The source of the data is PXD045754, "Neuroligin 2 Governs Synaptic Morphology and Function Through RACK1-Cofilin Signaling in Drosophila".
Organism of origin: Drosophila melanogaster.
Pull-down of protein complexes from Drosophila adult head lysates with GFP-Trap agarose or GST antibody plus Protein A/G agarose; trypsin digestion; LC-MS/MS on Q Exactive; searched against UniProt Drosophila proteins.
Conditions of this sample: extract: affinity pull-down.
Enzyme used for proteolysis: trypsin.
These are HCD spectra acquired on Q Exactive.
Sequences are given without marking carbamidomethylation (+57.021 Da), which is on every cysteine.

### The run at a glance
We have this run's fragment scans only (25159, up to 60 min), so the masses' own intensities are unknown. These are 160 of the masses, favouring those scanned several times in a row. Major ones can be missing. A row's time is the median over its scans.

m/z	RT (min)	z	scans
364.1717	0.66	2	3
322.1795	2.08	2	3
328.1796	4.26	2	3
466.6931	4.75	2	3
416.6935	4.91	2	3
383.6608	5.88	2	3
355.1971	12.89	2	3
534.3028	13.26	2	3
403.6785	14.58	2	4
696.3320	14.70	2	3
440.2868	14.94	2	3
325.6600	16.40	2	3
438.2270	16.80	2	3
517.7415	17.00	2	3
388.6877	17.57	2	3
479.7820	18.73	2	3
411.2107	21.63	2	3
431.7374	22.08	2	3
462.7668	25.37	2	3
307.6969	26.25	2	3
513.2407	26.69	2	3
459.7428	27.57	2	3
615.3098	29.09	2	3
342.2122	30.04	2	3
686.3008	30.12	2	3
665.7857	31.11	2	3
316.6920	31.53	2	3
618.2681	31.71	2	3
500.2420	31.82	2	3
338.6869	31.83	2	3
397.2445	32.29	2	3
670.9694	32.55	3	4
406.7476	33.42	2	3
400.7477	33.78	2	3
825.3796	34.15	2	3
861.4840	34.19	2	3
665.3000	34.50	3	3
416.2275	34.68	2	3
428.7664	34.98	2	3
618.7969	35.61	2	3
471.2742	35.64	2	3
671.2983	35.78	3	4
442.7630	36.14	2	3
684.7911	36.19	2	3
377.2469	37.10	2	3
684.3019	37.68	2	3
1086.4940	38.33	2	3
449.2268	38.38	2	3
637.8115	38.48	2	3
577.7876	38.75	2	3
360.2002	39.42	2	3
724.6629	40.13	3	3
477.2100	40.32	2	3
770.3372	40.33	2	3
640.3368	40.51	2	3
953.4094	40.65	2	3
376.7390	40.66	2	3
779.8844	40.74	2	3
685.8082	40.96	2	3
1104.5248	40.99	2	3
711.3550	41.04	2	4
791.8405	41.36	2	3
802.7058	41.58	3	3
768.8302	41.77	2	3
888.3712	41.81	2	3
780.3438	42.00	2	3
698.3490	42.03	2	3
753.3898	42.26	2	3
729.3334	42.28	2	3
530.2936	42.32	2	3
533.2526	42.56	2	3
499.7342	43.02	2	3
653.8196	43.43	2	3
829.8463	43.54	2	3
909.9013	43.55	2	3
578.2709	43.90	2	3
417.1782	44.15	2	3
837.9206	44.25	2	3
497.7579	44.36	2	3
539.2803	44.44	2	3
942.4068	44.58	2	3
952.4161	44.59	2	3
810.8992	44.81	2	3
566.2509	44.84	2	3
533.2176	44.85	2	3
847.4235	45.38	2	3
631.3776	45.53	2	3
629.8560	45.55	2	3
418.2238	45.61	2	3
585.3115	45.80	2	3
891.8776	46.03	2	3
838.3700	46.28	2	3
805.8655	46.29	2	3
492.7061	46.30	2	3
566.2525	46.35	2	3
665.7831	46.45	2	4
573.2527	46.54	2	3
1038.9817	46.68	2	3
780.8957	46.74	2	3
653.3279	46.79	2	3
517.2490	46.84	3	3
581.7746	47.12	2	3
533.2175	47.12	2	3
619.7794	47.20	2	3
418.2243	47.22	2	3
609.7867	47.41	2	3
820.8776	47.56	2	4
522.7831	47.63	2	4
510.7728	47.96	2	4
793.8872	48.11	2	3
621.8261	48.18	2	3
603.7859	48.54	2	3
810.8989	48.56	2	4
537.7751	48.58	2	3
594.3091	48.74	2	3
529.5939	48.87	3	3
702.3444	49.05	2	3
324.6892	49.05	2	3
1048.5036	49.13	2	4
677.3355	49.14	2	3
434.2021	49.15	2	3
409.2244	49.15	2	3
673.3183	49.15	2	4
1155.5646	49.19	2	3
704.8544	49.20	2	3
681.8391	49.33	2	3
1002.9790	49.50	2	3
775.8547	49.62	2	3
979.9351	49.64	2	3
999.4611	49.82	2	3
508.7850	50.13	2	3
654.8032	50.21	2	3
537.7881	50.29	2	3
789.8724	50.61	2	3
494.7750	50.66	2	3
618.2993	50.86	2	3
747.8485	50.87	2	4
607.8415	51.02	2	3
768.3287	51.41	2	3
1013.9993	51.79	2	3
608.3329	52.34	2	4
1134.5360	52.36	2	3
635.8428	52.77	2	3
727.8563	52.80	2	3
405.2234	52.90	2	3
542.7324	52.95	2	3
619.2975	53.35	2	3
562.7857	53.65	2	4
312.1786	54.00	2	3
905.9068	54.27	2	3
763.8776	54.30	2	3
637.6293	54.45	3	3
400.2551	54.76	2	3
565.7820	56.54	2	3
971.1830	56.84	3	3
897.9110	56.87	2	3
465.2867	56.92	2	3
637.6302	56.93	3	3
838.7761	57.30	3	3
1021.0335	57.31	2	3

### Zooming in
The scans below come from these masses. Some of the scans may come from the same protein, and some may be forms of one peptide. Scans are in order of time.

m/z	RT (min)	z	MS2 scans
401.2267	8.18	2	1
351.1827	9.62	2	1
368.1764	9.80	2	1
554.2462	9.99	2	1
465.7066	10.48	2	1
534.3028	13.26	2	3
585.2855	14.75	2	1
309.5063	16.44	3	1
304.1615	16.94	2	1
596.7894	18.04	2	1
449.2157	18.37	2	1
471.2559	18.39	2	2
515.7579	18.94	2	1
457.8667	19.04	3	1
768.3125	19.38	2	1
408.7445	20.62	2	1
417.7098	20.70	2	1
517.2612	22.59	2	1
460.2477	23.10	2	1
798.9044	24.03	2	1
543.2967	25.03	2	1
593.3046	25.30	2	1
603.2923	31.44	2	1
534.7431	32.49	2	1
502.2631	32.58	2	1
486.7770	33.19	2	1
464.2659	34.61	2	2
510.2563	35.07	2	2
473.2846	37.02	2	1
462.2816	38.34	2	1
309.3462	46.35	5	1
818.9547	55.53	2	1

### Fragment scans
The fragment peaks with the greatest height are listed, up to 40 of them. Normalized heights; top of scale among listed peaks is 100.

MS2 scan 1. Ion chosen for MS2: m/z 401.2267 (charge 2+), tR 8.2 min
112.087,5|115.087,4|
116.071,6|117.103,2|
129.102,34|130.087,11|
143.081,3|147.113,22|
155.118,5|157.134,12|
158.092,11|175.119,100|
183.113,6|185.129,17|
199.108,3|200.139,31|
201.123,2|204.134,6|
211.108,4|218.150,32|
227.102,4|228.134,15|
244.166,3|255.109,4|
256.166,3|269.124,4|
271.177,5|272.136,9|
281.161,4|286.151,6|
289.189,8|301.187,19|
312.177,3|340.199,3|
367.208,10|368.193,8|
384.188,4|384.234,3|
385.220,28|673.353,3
Ion assignments:
- y1-18, 129.102
- y1-17, 130.087
- y1, 147.113
- b2-17, 183.113
- b2, 200.139
- y2, 204.134
- b3, 271.177
- y3, 301.187
- y7, 673.353
Possible identities:
  KAAETPGK 99%

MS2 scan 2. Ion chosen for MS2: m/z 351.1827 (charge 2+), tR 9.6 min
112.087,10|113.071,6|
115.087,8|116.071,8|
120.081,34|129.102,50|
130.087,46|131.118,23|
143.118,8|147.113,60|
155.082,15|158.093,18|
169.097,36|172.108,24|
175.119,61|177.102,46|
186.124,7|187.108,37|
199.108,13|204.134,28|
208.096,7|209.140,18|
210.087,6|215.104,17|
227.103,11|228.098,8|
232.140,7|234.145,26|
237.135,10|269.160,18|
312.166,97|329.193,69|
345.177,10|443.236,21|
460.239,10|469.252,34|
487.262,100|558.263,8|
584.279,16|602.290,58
Ion assignments:
- imm. R-17, 112.087
- int PG, 155.082
- y1-17, 158.093
- y1, 175.119
- a2, 187.108
- int TP, 199.108
- b2, 215.104
- y2, 232.140
- y3-17, 312.166
- y3, 329.193
- y5-18, 469.252
- y5, 487.262
- y6-18, 584.279
- y6, 602.290
Possible identities:
  VDGTPGR 99%

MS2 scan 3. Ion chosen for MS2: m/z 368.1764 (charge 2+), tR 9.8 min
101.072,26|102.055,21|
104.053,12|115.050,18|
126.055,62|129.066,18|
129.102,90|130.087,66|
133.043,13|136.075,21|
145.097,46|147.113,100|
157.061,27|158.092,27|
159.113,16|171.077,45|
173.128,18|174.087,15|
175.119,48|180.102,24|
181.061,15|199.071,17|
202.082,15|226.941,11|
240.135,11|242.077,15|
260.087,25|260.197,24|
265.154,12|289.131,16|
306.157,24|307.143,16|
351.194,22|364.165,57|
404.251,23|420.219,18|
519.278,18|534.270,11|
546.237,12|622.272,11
Ion assignments:
- y1-18, 129.102
- y1-17, 130.087
- imm. C(cam), 133.043
- y1, 147.113
- a2, 174.087
- b2, 202.082
- b3-17, 242.077
- y2-18, 289.131
- y2, 307.143
- y3, 364.165
- y5, 534.270
Possible identities:
  NSGIGCK 55%

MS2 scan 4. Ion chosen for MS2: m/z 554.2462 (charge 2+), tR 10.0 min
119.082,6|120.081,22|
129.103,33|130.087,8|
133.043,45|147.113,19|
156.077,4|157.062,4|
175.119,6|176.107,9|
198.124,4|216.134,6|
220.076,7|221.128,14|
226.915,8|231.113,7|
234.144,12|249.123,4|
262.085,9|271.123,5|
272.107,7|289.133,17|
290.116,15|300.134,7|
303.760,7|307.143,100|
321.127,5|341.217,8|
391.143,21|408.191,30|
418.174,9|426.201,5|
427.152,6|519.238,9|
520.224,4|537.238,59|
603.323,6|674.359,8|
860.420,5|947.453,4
Ion assignments:
- a1, 133.043
- y1, 175.119
- a2, 220.076
- y5, 603.323
- y6, 674.359
- y8, 860.420
- y9, 947.453
Possible identities:
  CSGEATVNNR 90%

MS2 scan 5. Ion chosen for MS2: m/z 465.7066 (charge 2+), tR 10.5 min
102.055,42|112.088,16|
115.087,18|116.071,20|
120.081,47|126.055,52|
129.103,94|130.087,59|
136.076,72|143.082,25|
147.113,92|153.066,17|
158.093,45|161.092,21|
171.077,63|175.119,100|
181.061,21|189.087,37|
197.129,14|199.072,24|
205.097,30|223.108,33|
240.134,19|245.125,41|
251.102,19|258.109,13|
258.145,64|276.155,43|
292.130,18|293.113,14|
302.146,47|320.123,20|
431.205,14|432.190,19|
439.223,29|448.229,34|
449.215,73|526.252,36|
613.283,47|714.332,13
Ion assignments:
- a1, 102.055
- y1-18, 129.103
- y1-17, 130.087
- imm. Y, 136.076
- y1, 147.113
- a2, 189.087
- b2-18, 199.072
- y2-18, 258.145
- y2, 276.155
- y3, 439.223
- y4, 526.252
- y5, 613.283
- y6, 714.332
Possible identities:
  ESTSSYEK 99%

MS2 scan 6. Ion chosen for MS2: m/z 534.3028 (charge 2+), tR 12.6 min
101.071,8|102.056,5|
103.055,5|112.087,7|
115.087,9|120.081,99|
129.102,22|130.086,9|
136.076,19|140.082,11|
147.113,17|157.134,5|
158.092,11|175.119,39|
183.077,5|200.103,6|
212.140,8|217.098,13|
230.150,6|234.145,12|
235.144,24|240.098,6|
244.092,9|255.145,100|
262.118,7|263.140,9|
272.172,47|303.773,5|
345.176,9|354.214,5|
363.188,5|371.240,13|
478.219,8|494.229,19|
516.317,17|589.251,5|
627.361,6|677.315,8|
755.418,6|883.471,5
Ion assignments:
- imm. Q, 101.071
- imm. R-17, 112.087
- a2, 157.134
- y1-17, 158.092
- y1, 175.119
- y3-17, 354.214
- y3, 371.240
- y5, 627.361
- y6, 755.418
- y7, 883.471
Possible identities:
  IAQQQQPVR 90%

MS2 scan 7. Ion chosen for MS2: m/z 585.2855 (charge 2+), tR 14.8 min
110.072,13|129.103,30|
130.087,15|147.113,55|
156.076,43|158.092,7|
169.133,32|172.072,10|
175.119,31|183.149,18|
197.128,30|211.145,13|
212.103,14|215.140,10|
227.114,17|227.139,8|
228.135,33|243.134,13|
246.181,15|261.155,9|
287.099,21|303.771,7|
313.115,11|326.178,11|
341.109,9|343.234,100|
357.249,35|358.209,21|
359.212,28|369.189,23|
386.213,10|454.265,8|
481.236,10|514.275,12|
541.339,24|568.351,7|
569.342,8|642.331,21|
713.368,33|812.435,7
Ion assignments:
- y1-17, 158.092
- b2, 172.072
- y1, 175.119
- int PGG, 212.103
- int VAG, 228.135
- b3, 287.099
- b4-17, 341.109
- y4-17, 369.189
- y4, 386.213
- y6, 514.275
- y8, 642.331
- y9, 713.368
- y10, 812.435
Possible identities:
  GNDAVAGAGAPGGR 99%

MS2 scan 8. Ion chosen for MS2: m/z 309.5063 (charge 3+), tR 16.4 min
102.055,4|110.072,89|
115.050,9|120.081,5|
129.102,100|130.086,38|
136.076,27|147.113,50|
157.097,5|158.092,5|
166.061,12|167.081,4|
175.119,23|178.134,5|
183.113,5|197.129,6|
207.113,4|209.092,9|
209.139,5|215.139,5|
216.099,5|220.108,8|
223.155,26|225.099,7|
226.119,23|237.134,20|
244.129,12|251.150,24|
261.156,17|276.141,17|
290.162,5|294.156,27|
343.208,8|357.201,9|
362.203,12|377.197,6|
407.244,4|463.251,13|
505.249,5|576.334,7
Ion assignments:
- imm. H, 110.072
- b2, 115.050
- y1-18, 129.102
- y1-17, 130.086
- y1, 147.113
- y2-17, 244.129
- y2, 261.156
- int GVH, 294.156
- y6^2, 357.201
- y3, 362.203
- y4, 463.251
- y5, 576.334
Possible identities:
  GGVHITTNK 99%

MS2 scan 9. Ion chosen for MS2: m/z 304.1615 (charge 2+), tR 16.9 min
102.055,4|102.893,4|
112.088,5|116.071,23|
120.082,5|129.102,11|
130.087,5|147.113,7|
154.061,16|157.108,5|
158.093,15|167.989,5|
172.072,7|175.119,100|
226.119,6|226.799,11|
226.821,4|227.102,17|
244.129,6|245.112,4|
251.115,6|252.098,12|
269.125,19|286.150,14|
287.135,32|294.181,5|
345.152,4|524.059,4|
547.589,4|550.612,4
Ion assignments: no assignments
Possible identities: unassigned

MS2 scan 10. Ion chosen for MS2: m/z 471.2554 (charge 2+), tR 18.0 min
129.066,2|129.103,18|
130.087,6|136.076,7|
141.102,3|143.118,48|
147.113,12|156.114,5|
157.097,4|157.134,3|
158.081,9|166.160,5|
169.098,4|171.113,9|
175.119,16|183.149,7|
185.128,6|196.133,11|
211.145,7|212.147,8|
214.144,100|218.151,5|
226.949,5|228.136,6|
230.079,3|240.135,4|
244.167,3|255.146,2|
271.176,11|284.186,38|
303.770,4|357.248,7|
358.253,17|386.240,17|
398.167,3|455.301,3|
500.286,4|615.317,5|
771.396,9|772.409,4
Ion assignments:
- y1-18, 129.103
- y1-17, 130.087
- a2, 143.118
- y1, 147.113
- b2, 171.113
- y2, 218.151
- b3, 228.136
- int PAA, 240.135
- y3-18, 271.176
- y4, 386.240
- int DNPA, 398.167
- y5, 500.286
- y6, 615.317
- y8, 771.396
Possible identities:
  AVGVDNPAAK 99%

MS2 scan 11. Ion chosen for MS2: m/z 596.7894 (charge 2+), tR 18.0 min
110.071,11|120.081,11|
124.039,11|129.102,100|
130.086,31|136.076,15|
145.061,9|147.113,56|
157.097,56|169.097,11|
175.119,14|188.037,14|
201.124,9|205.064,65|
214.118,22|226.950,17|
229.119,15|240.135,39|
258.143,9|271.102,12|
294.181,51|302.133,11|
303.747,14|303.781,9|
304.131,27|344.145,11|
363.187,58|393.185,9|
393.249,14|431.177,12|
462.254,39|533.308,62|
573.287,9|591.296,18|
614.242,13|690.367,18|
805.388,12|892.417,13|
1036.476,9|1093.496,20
Ion assignments:
- a2, 129.102
- y1-17, 130.086
- int GS, 145.061
- y1, 147.113
- b2, 157.097
- int VE-28, 201.124
- b3, 214.118
- int VE, 229.119
- y2-18, 258.143
- int SDV, 302.133
- int DVE, 344.145
- y3, 363.187
- int SDVE, 431.177
- y4, 462.254
- y5-18, 573.287
- y5, 591.296
- y6, 690.367
- y7, 805.388
- y8, 892.417
- y10, 1036.476
- y11, 1093.496
Possible identities:
  VGGSSDVEVSEK 99%

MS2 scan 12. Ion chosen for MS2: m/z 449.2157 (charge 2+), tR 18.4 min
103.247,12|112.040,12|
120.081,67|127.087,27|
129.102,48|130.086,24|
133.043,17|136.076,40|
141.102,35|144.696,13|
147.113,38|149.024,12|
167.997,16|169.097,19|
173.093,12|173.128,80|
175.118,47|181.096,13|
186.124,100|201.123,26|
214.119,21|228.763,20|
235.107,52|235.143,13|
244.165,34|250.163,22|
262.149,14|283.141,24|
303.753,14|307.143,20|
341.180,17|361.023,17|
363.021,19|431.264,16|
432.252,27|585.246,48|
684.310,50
Ion assignments:
- imm. C(cam), 133.043
- imm. Y, 136.076
- y1, 175.118
- a2, 186.124
- b2, 214.119
- y2, 262.149
- y4, 585.246
- y5, 684.310
Possible identities:
  NVVYCSR 55%

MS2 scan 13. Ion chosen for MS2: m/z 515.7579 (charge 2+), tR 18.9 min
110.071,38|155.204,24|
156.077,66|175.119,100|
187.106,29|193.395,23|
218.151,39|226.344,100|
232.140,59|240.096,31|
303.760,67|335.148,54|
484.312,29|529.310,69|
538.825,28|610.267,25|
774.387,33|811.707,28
Ion assignments: no assignments
Possible identities: unidentified

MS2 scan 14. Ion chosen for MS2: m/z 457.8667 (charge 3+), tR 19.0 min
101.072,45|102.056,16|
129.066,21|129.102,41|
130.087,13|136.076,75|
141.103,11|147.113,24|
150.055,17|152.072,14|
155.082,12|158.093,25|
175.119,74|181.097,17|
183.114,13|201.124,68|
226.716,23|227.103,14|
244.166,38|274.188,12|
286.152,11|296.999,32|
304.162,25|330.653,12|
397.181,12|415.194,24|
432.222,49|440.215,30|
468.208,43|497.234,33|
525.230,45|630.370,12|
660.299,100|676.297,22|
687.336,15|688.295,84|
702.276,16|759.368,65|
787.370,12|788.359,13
Ion assignments: no assignments
Possible identities: unknown

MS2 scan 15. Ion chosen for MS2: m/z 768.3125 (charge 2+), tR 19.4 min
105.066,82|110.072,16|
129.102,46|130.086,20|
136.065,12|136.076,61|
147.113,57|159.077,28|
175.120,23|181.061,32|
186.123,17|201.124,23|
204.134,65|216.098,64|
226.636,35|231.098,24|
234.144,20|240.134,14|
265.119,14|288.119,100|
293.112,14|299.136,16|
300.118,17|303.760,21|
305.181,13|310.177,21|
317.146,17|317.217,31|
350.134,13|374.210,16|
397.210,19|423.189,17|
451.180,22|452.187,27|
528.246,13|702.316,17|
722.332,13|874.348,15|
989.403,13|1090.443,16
Ion assignments:
- y1-18, 129.102
- y1-17, 130.086
- imm. Y, 136.076
- y1, 147.113
- b2, 216.098
- b3-18, 299.136
- b3-17, 300.118
- y2, 310.177
- b3, 317.146
- y3, 397.210
- y4, 528.246
- y6, 702.316
- y8, 874.348
- y9, 989.403
- y10, 1090.443
Possible identities:
  SQTETDGDSSMSYK 99%

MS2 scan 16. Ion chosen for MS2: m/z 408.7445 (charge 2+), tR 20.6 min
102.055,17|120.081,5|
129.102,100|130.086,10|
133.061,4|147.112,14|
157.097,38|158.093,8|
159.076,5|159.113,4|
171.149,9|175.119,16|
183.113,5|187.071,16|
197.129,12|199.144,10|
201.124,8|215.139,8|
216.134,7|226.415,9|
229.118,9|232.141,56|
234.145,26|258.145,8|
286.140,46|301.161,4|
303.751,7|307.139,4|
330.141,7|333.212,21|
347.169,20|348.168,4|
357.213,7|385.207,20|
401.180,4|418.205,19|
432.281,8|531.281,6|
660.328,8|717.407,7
Ion assignments:
- imm. E, 102.055
- a2, 129.102
- y1-17, 130.086
- y1, 147.112
- b2, 157.097
- int GE-28, 159.076
- int VV-28, 171.149
- int GE, 187.071
- int VV, 199.144
- int EV-28, 201.124
- y2-18, 216.134
- int EV, 229.118
- y2, 234.145
- a3, 258.145
- b3, 286.140
- y3, 333.212
- a4, 357.213
- b4, 385.207
- y4, 432.281
- y7, 717.407
Possible identities:
  VGEVVVSK 99%

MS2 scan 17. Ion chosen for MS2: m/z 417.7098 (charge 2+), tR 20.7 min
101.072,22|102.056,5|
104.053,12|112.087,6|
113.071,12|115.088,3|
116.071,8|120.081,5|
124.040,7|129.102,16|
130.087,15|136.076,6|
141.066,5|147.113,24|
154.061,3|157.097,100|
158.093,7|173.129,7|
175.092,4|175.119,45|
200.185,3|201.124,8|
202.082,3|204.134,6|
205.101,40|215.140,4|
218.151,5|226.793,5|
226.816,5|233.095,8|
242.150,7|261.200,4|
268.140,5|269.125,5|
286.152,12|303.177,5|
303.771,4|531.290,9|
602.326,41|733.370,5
Ion assignments:
- imm. Q, 101.072
- imm. M, 104.053
- imm. R-17, 112.087
- y1-17, 158.093
- y1, 175.119
- a2, 205.101
- b2, 233.095
- y2-17, 286.152
- y2, 303.177
- y4, 531.290
- y5, 602.326
- y6, 733.370
Possible identities:
  TMADIQR 99%

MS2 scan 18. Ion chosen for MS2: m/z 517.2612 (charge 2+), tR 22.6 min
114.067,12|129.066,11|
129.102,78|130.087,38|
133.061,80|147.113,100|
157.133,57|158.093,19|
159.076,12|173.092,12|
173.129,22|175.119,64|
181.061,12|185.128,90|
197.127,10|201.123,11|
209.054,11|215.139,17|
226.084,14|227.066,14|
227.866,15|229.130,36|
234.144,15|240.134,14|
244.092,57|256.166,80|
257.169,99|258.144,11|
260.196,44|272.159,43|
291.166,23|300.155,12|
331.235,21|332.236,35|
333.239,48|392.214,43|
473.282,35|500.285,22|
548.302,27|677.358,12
Ion assignments:
- y1-18, 129.102
- y1-17, 130.087
- y1, 147.113
- b2-18, 226.084
- b2-17, 227.066
- y2, 234.144
- int GVT-18, 240.134
- b2, 244.092
- int GVT, 258.144
- y3, 291.166
- int LEG, 300.155
- y4, 392.214
- y6, 548.302
Possible identities:
  DQLEGVTGSK 99%

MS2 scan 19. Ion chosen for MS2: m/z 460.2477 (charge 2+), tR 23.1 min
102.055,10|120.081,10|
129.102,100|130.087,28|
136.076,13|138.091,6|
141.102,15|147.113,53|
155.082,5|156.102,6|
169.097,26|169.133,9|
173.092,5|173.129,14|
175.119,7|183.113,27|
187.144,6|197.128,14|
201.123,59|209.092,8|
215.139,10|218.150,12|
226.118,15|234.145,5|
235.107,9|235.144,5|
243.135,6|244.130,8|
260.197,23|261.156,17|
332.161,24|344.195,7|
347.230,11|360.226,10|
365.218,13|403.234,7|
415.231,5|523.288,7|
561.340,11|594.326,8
Ion assignments:
- a1, 102.055
- y1-18, 129.102
- y1-17, 130.087
- imm. Y, 136.076
- y1, 147.113
- a2, 201.123
- y2-17, 244.130
- y2, 261.156
- int PAY, 332.161
- y3, 360.226
- y4, 523.288
- y5, 594.326
Possible identities:
  EVPAYVNK 99%

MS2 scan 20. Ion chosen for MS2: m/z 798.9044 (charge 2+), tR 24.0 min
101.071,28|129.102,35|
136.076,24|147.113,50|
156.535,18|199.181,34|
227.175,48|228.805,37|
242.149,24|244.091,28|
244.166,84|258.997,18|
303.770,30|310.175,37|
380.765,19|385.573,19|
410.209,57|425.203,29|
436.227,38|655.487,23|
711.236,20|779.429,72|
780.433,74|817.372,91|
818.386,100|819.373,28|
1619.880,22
Ion assignments: no assignments
Possible identities: none found

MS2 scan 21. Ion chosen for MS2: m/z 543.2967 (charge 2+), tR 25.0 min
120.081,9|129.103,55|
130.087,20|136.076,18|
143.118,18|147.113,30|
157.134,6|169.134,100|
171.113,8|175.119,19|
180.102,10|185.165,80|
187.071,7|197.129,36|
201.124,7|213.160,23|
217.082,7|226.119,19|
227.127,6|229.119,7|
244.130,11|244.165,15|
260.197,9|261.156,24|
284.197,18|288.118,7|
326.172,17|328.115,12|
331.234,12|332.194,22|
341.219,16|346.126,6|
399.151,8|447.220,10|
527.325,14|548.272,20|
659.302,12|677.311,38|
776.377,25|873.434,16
Ion assignments:
- y1-18, 129.103
- y1-17, 130.087
- y1, 147.113
- int PV-28, 169.134
- a2, 185.165
- int DA, 187.071
- int PV, 197.129
- int VE-28, 201.124
- b2, 213.160
- int TD, 217.082
- int VE, 229.119
- y2-17, 244.130
- y2, 261.156
- int TDA, 288.118
- int PVE, 326.172
- int ETD-18, 328.115
- y3, 332.194
- int ETD, 346.126
- y4, 447.220
- y5, 548.272
- y6-18, 659.302
- y6, 677.311
- y7, 776.377
- y8, 873.434
Possible identities:
  VIPVETDANK 99%

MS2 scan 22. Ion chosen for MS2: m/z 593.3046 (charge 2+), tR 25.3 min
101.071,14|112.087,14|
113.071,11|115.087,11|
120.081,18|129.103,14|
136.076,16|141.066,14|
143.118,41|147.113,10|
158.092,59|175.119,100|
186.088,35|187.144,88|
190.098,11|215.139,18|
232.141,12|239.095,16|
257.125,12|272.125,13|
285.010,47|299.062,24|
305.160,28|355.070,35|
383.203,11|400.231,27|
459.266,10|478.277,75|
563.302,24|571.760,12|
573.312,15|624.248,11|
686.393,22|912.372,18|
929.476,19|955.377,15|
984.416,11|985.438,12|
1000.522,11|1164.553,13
Ion assignments:
- imm. Q, 101.071
- imm. R-17, 112.087
- a2, 158.092
- y1, 175.119
- b2, 186.088
- y2, 232.141
- b3, 257.125
- y4, 459.266
- y5, 573.312
- y6, 686.393
- y8, 929.476
- y9, 1000.522
Possible identities:
  NAANELNVQGR 99%

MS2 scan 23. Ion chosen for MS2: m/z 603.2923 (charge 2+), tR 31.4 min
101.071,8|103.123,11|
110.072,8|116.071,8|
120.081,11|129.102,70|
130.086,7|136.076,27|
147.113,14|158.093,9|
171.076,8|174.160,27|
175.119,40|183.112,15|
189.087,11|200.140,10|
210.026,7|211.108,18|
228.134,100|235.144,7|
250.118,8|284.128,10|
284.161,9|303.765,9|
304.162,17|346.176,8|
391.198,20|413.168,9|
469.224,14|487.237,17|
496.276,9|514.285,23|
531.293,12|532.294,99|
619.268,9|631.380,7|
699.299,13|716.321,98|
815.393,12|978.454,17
Ion assignments:
- imm. Y, 136.076
- y1-17, 158.093
- y1, 175.119
- a2, 200.140
- b2-17, 211.108
- b2, 228.134
- y2, 304.162
- b3, 391.198
- int PGEE, 413.168
- y5, 619.268
- y6-17, 699.299
- y6, 716.321
- y7, 815.393
- y8, 978.454
Possible identities:
  INYVPGEEER 99%

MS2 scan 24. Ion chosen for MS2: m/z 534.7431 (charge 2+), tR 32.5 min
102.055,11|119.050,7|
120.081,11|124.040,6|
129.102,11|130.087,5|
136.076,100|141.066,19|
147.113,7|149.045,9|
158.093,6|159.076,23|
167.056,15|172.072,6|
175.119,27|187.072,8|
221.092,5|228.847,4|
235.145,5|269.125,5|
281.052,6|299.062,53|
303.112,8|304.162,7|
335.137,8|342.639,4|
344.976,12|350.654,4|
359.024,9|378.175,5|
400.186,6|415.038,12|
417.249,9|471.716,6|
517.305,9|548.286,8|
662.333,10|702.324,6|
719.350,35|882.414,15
Ion assignments:
- imm. E, 102.055
- imm. Y, 136.076
- y1-17, 158.093
- a2, 159.076
- int GN, 172.072
- y1, 175.119
- b2, 187.072
- int YG, 221.092
- int GNM, 303.112
- y2, 304.162
- int YGN, 335.137
- y3, 417.249
- y4, 548.286
- y5, 662.333
- y6-17, 702.324
- y6, 719.350
- y7, 882.414
Possible identities:
  GEYGNMIER 99%

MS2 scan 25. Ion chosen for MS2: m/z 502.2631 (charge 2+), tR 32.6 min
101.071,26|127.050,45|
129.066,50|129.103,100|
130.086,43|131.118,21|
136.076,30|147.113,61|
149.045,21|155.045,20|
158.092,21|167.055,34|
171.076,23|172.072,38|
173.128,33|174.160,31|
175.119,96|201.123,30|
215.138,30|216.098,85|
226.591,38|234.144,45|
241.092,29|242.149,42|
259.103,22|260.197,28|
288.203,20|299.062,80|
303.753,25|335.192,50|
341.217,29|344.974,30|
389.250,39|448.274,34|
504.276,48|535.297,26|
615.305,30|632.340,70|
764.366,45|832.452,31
Ion assignments:
- imm. Q, 101.071
- b2-17, 155.045
- y1-17, 158.092
- b2, 172.072
- y1, 175.119
- b3-18, 241.092
- b3, 259.103
- y2, 288.203
- y3, 389.250
- y4, 504.276
- y5-17, 615.305
- y5, 632.340
- y7, 832.452
Possible identities:
  GNSLQDTLR 99%

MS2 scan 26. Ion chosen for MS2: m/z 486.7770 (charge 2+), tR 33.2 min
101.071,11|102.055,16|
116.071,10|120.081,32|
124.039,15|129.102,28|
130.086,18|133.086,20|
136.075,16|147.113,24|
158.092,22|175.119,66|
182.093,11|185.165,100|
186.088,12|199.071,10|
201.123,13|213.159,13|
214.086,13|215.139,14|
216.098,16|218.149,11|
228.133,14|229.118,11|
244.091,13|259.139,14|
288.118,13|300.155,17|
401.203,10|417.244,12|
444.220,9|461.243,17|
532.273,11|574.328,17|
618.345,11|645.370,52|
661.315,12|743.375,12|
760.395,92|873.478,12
Ion assignments:
- y1-17, 158.092
- y1, 175.119
- a2, 185.165
- int NA, 186.088
- int ID-28, 201.123
- b2, 213.159
- int LN, 228.133
- int ID, 229.118
- y2-17, 259.139
- int IDA, 300.155
- y4-17, 444.220
- y4, 461.243
- y5, 574.328
- y6, 645.370
- y7-17, 743.375
- y7, 760.395
- y8, 873.478
Possible identities:
  VIDALNATR 99%

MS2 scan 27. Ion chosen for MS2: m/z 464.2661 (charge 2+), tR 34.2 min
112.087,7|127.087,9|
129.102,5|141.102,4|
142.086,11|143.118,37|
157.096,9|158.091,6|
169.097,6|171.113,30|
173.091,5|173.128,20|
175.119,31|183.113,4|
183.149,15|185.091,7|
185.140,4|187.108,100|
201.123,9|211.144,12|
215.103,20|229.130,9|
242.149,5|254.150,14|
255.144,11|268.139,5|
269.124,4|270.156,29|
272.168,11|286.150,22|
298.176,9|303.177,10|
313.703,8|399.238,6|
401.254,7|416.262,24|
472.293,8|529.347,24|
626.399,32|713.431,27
Ion assignments:
- imm. R-17, 112.087
- int SP-28, 157.096
- y1-17, 158.091
- y1, 175.119
- int PL-28, 183.149
- int SP, 185.091
- a2, 187.108
- int PL, 211.144
- b2, 215.103
- int IQ, 242.149
- y2-17, 286.150
- int SPL, 298.176
- y2, 303.177
- y5^2, 313.703
- y3-17, 399.238
- y3, 416.262
- y4, 529.347
- y5, 626.399
- y6, 713.431
Possible identities:
  DVSPLIQR 99%

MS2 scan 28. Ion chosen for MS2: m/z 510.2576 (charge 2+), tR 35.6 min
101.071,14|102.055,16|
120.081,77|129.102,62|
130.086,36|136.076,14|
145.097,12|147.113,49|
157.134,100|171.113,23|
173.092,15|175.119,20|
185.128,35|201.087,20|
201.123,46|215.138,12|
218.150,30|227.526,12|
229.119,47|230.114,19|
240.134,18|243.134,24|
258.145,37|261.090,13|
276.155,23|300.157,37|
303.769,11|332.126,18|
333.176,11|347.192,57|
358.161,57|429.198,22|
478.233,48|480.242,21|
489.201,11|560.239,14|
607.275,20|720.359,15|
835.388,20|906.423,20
Ion assignments:
- imm. E, 102.055
- y1-18, 129.102
- y1-17, 130.086
- y1, 147.113
- a2, 157.134
- int AE-28, 173.092
- b2, 185.128
- int AE, 201.087
- int DL-28, 201.123
- int LE-28, 215.138
- int DL, 229.119
- int LE, 243.134
- y2-18, 258.145
- int EM, 261.090
- y2, 276.155
- b3, 300.157
- int EMA, 332.126
- y3, 347.192
- int DLE, 358.161
- int ADLE, 429.198
- y4, 478.233
- int DLEM, 489.201
- y5, 607.275
- y6, 720.359
- y7, 835.388
- y8, 906.423
Possible identities:
  IADLEMAEK 99%

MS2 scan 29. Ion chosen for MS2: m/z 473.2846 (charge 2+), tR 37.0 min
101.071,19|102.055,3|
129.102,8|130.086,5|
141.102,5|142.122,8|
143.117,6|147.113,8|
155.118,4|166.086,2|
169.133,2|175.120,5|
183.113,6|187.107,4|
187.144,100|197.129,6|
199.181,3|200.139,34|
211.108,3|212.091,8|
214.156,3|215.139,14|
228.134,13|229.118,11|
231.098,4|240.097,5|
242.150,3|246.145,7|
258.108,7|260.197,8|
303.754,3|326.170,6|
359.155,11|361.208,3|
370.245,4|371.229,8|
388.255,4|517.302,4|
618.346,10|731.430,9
Ion assignments:
- imm. Q, 101.071
- imm. E, 102.055
- y1-18, 129.102
- y1-17, 130.086
- y1, 147.113
- a2, 187.144
- b2-18, 197.129
- int QL-28, 214.156
- b2, 215.139
- int TE, 231.098
- int EQ-18, 240.097
- int QL, 242.150
- int EQ, 258.108
- y2, 260.197
- int TEQ, 359.155
- y3-18, 370.245
- y3-17, 371.229
- y3, 388.255
- y4, 517.302
- y5, 618.346
- y6, 731.430
Possible identities:
  TIITEQLK 99%

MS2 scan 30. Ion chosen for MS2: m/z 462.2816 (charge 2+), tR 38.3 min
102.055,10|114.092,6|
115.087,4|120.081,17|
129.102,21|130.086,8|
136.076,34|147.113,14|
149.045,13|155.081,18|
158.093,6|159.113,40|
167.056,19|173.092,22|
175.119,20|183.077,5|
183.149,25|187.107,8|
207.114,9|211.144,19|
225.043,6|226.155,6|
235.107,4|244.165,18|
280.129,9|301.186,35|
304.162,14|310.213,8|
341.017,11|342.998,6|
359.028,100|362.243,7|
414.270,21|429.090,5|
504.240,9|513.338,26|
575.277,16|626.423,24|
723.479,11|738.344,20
Ion assignments:
- a1, 102.055
- y1-18, 129.102
- y1-17, 130.086
- y1, 147.113
- a2, 173.092
- b2-18, 183.077
- y2-18, 226.155
- y2, 244.165
- b3-18, 280.129
- y3, 301.186
- int PLV, 310.213
- y7^2, 362.243
- y4, 414.270
- y5, 513.338
- y6, 626.423
- y7, 723.479
Possible identities:
  EAPLVLGPK 99%

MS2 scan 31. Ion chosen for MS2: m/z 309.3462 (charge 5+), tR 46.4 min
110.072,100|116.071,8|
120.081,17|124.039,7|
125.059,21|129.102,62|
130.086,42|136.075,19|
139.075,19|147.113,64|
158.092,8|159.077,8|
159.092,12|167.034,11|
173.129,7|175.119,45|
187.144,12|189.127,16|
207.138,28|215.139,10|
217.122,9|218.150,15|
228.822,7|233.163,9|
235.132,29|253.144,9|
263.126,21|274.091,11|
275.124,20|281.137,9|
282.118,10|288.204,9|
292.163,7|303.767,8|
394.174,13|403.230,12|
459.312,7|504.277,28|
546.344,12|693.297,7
Ion assignments: no assignments
Possible identities: unknown

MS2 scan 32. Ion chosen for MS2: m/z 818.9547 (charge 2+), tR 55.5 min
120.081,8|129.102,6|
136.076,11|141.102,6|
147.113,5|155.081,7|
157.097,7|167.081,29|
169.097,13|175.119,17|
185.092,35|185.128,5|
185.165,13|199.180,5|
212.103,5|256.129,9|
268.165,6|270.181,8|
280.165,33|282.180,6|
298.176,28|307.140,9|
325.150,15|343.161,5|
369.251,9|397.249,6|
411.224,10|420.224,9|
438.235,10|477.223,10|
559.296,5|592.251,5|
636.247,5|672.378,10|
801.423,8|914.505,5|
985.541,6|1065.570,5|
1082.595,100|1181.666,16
Ion assignments:
- int AP-28, 141.102
- int PS-28, 157.097
- int PS-18, 167.081
- int AP, 169.097
- y1, 175.119
- int PS, 185.092
- int AL, 185.128
- b3, 256.129
- int VPA, 268.165
- int PSI-18, 280.165
- int PAL, 282.180
- int PSI, 298.176
- b4-18, 325.150
- b4, 343.161
- int PALE, 411.224
- b5-18, 438.235
- y5, 559.296
- y6, 672.378
- y7, 801.423
- y8, 914.505
- y9, 985.541
- y10-17, 1065.570
- y10, 1082.595
- y11, 1181.666
Possible identities:
  SAPSIVPALELANAQR 95%

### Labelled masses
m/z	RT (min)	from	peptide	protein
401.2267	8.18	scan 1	KAAETPGK	CCT2
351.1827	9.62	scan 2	VDGTPGR	mt:CoII
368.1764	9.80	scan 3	NSGIGCK (uncertain)	LD43819p (Q9V9Q4), if the peptide is right
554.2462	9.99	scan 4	CSGEATVNNR	LD43819p (Q9V9Q4)
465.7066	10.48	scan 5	ESTSSYEK	Hsp60C
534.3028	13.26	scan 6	IAQQQQPVR	Elp1
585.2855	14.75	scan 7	GNDAVAGAGAPGGR	mTor
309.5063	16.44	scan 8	GGVHITTNK	ScsbetaG
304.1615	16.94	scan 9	unknown	-
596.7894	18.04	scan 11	VGGSSDVEVSEK	Hsp60C
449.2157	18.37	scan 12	NVVYCSR (uncertain)	SmydA-2, if the peptide is right
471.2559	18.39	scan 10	AVGVDNPAAK	CCT2
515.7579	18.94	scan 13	unknown	-
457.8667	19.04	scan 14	unknown	-
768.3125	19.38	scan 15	SQTETDGDSSMSYK	Drice
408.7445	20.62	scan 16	VGEVVVSK	Hsp60C
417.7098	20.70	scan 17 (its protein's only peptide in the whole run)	TMADIQR	Bbd (rests on one peptide)
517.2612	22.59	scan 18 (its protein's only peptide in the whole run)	DQLEGVTGSK	Usp10 (rests on one peptide)
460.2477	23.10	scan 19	EVPAYVNK	Agpat3
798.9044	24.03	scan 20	unknown	-
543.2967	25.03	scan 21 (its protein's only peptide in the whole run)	VIPVETDANK	mRpL54 (rests on one peptide)
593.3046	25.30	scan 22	NAANELNVQGR	mTor
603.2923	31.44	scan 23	INYVPGEEER	SmydA-2
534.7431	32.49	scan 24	GEYGNMIER	Hsp60C
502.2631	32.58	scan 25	GNSLQDTLR	mTor
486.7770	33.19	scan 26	VIDALNATR	Hsp60C
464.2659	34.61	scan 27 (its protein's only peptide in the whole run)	DVSPLIQR	ND-B14.5A (rests on one peptide)
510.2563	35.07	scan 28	IADLEMAEK	CCT2
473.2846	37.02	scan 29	TIITEQLK	Agpat3
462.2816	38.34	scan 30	EAPLVLGPK	SmydA-2
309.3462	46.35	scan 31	unknown	-
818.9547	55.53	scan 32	SAPSIVPALELANAQR	Hsp60C

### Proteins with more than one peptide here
- Scans 1, 10 and 28: 3 peptides of T-complex protein 1 subunit beta (CCT2, Q9W392). These scans cover residues 73-82, 264-272 and 424-431 of its 535 residues.
- Scans 5, 11, 16, 24, 26 and 32: 6 peptides of 60 kDa heat shock protein homolog 2, mitochondrial (Hsp60C, Q9VMN5). These scans cover residues 253-268, 345-352, 380-387, 406-417, 421-429 and 508-516 of its 576 residues.
- Scans 7, 22 and 25: 3 peptides of Serine/threonine-protein kinase mTor (mTor, Q9VK45). These scans cover residues 1405-1415, 1818-1826 and 2359-2372 of its 2470 residues.
- Scans 19 and 29: 2 peptides of 1-Acylglycerol-3-phosphate O-acyltransferase 3, isoform E (Agpat3, D5AEK7). These scans cover residues 166-173 and 317-324 of its 397 residues.
- Scans 23 and 30: 2 peptides of SET and MYND domain containing, arthropod-specific, member 2 (SmydA-2, Q9VVV8). These scans cover residues 76-84 and 145-154 of its 530 residues. Scan 12 may belong here too.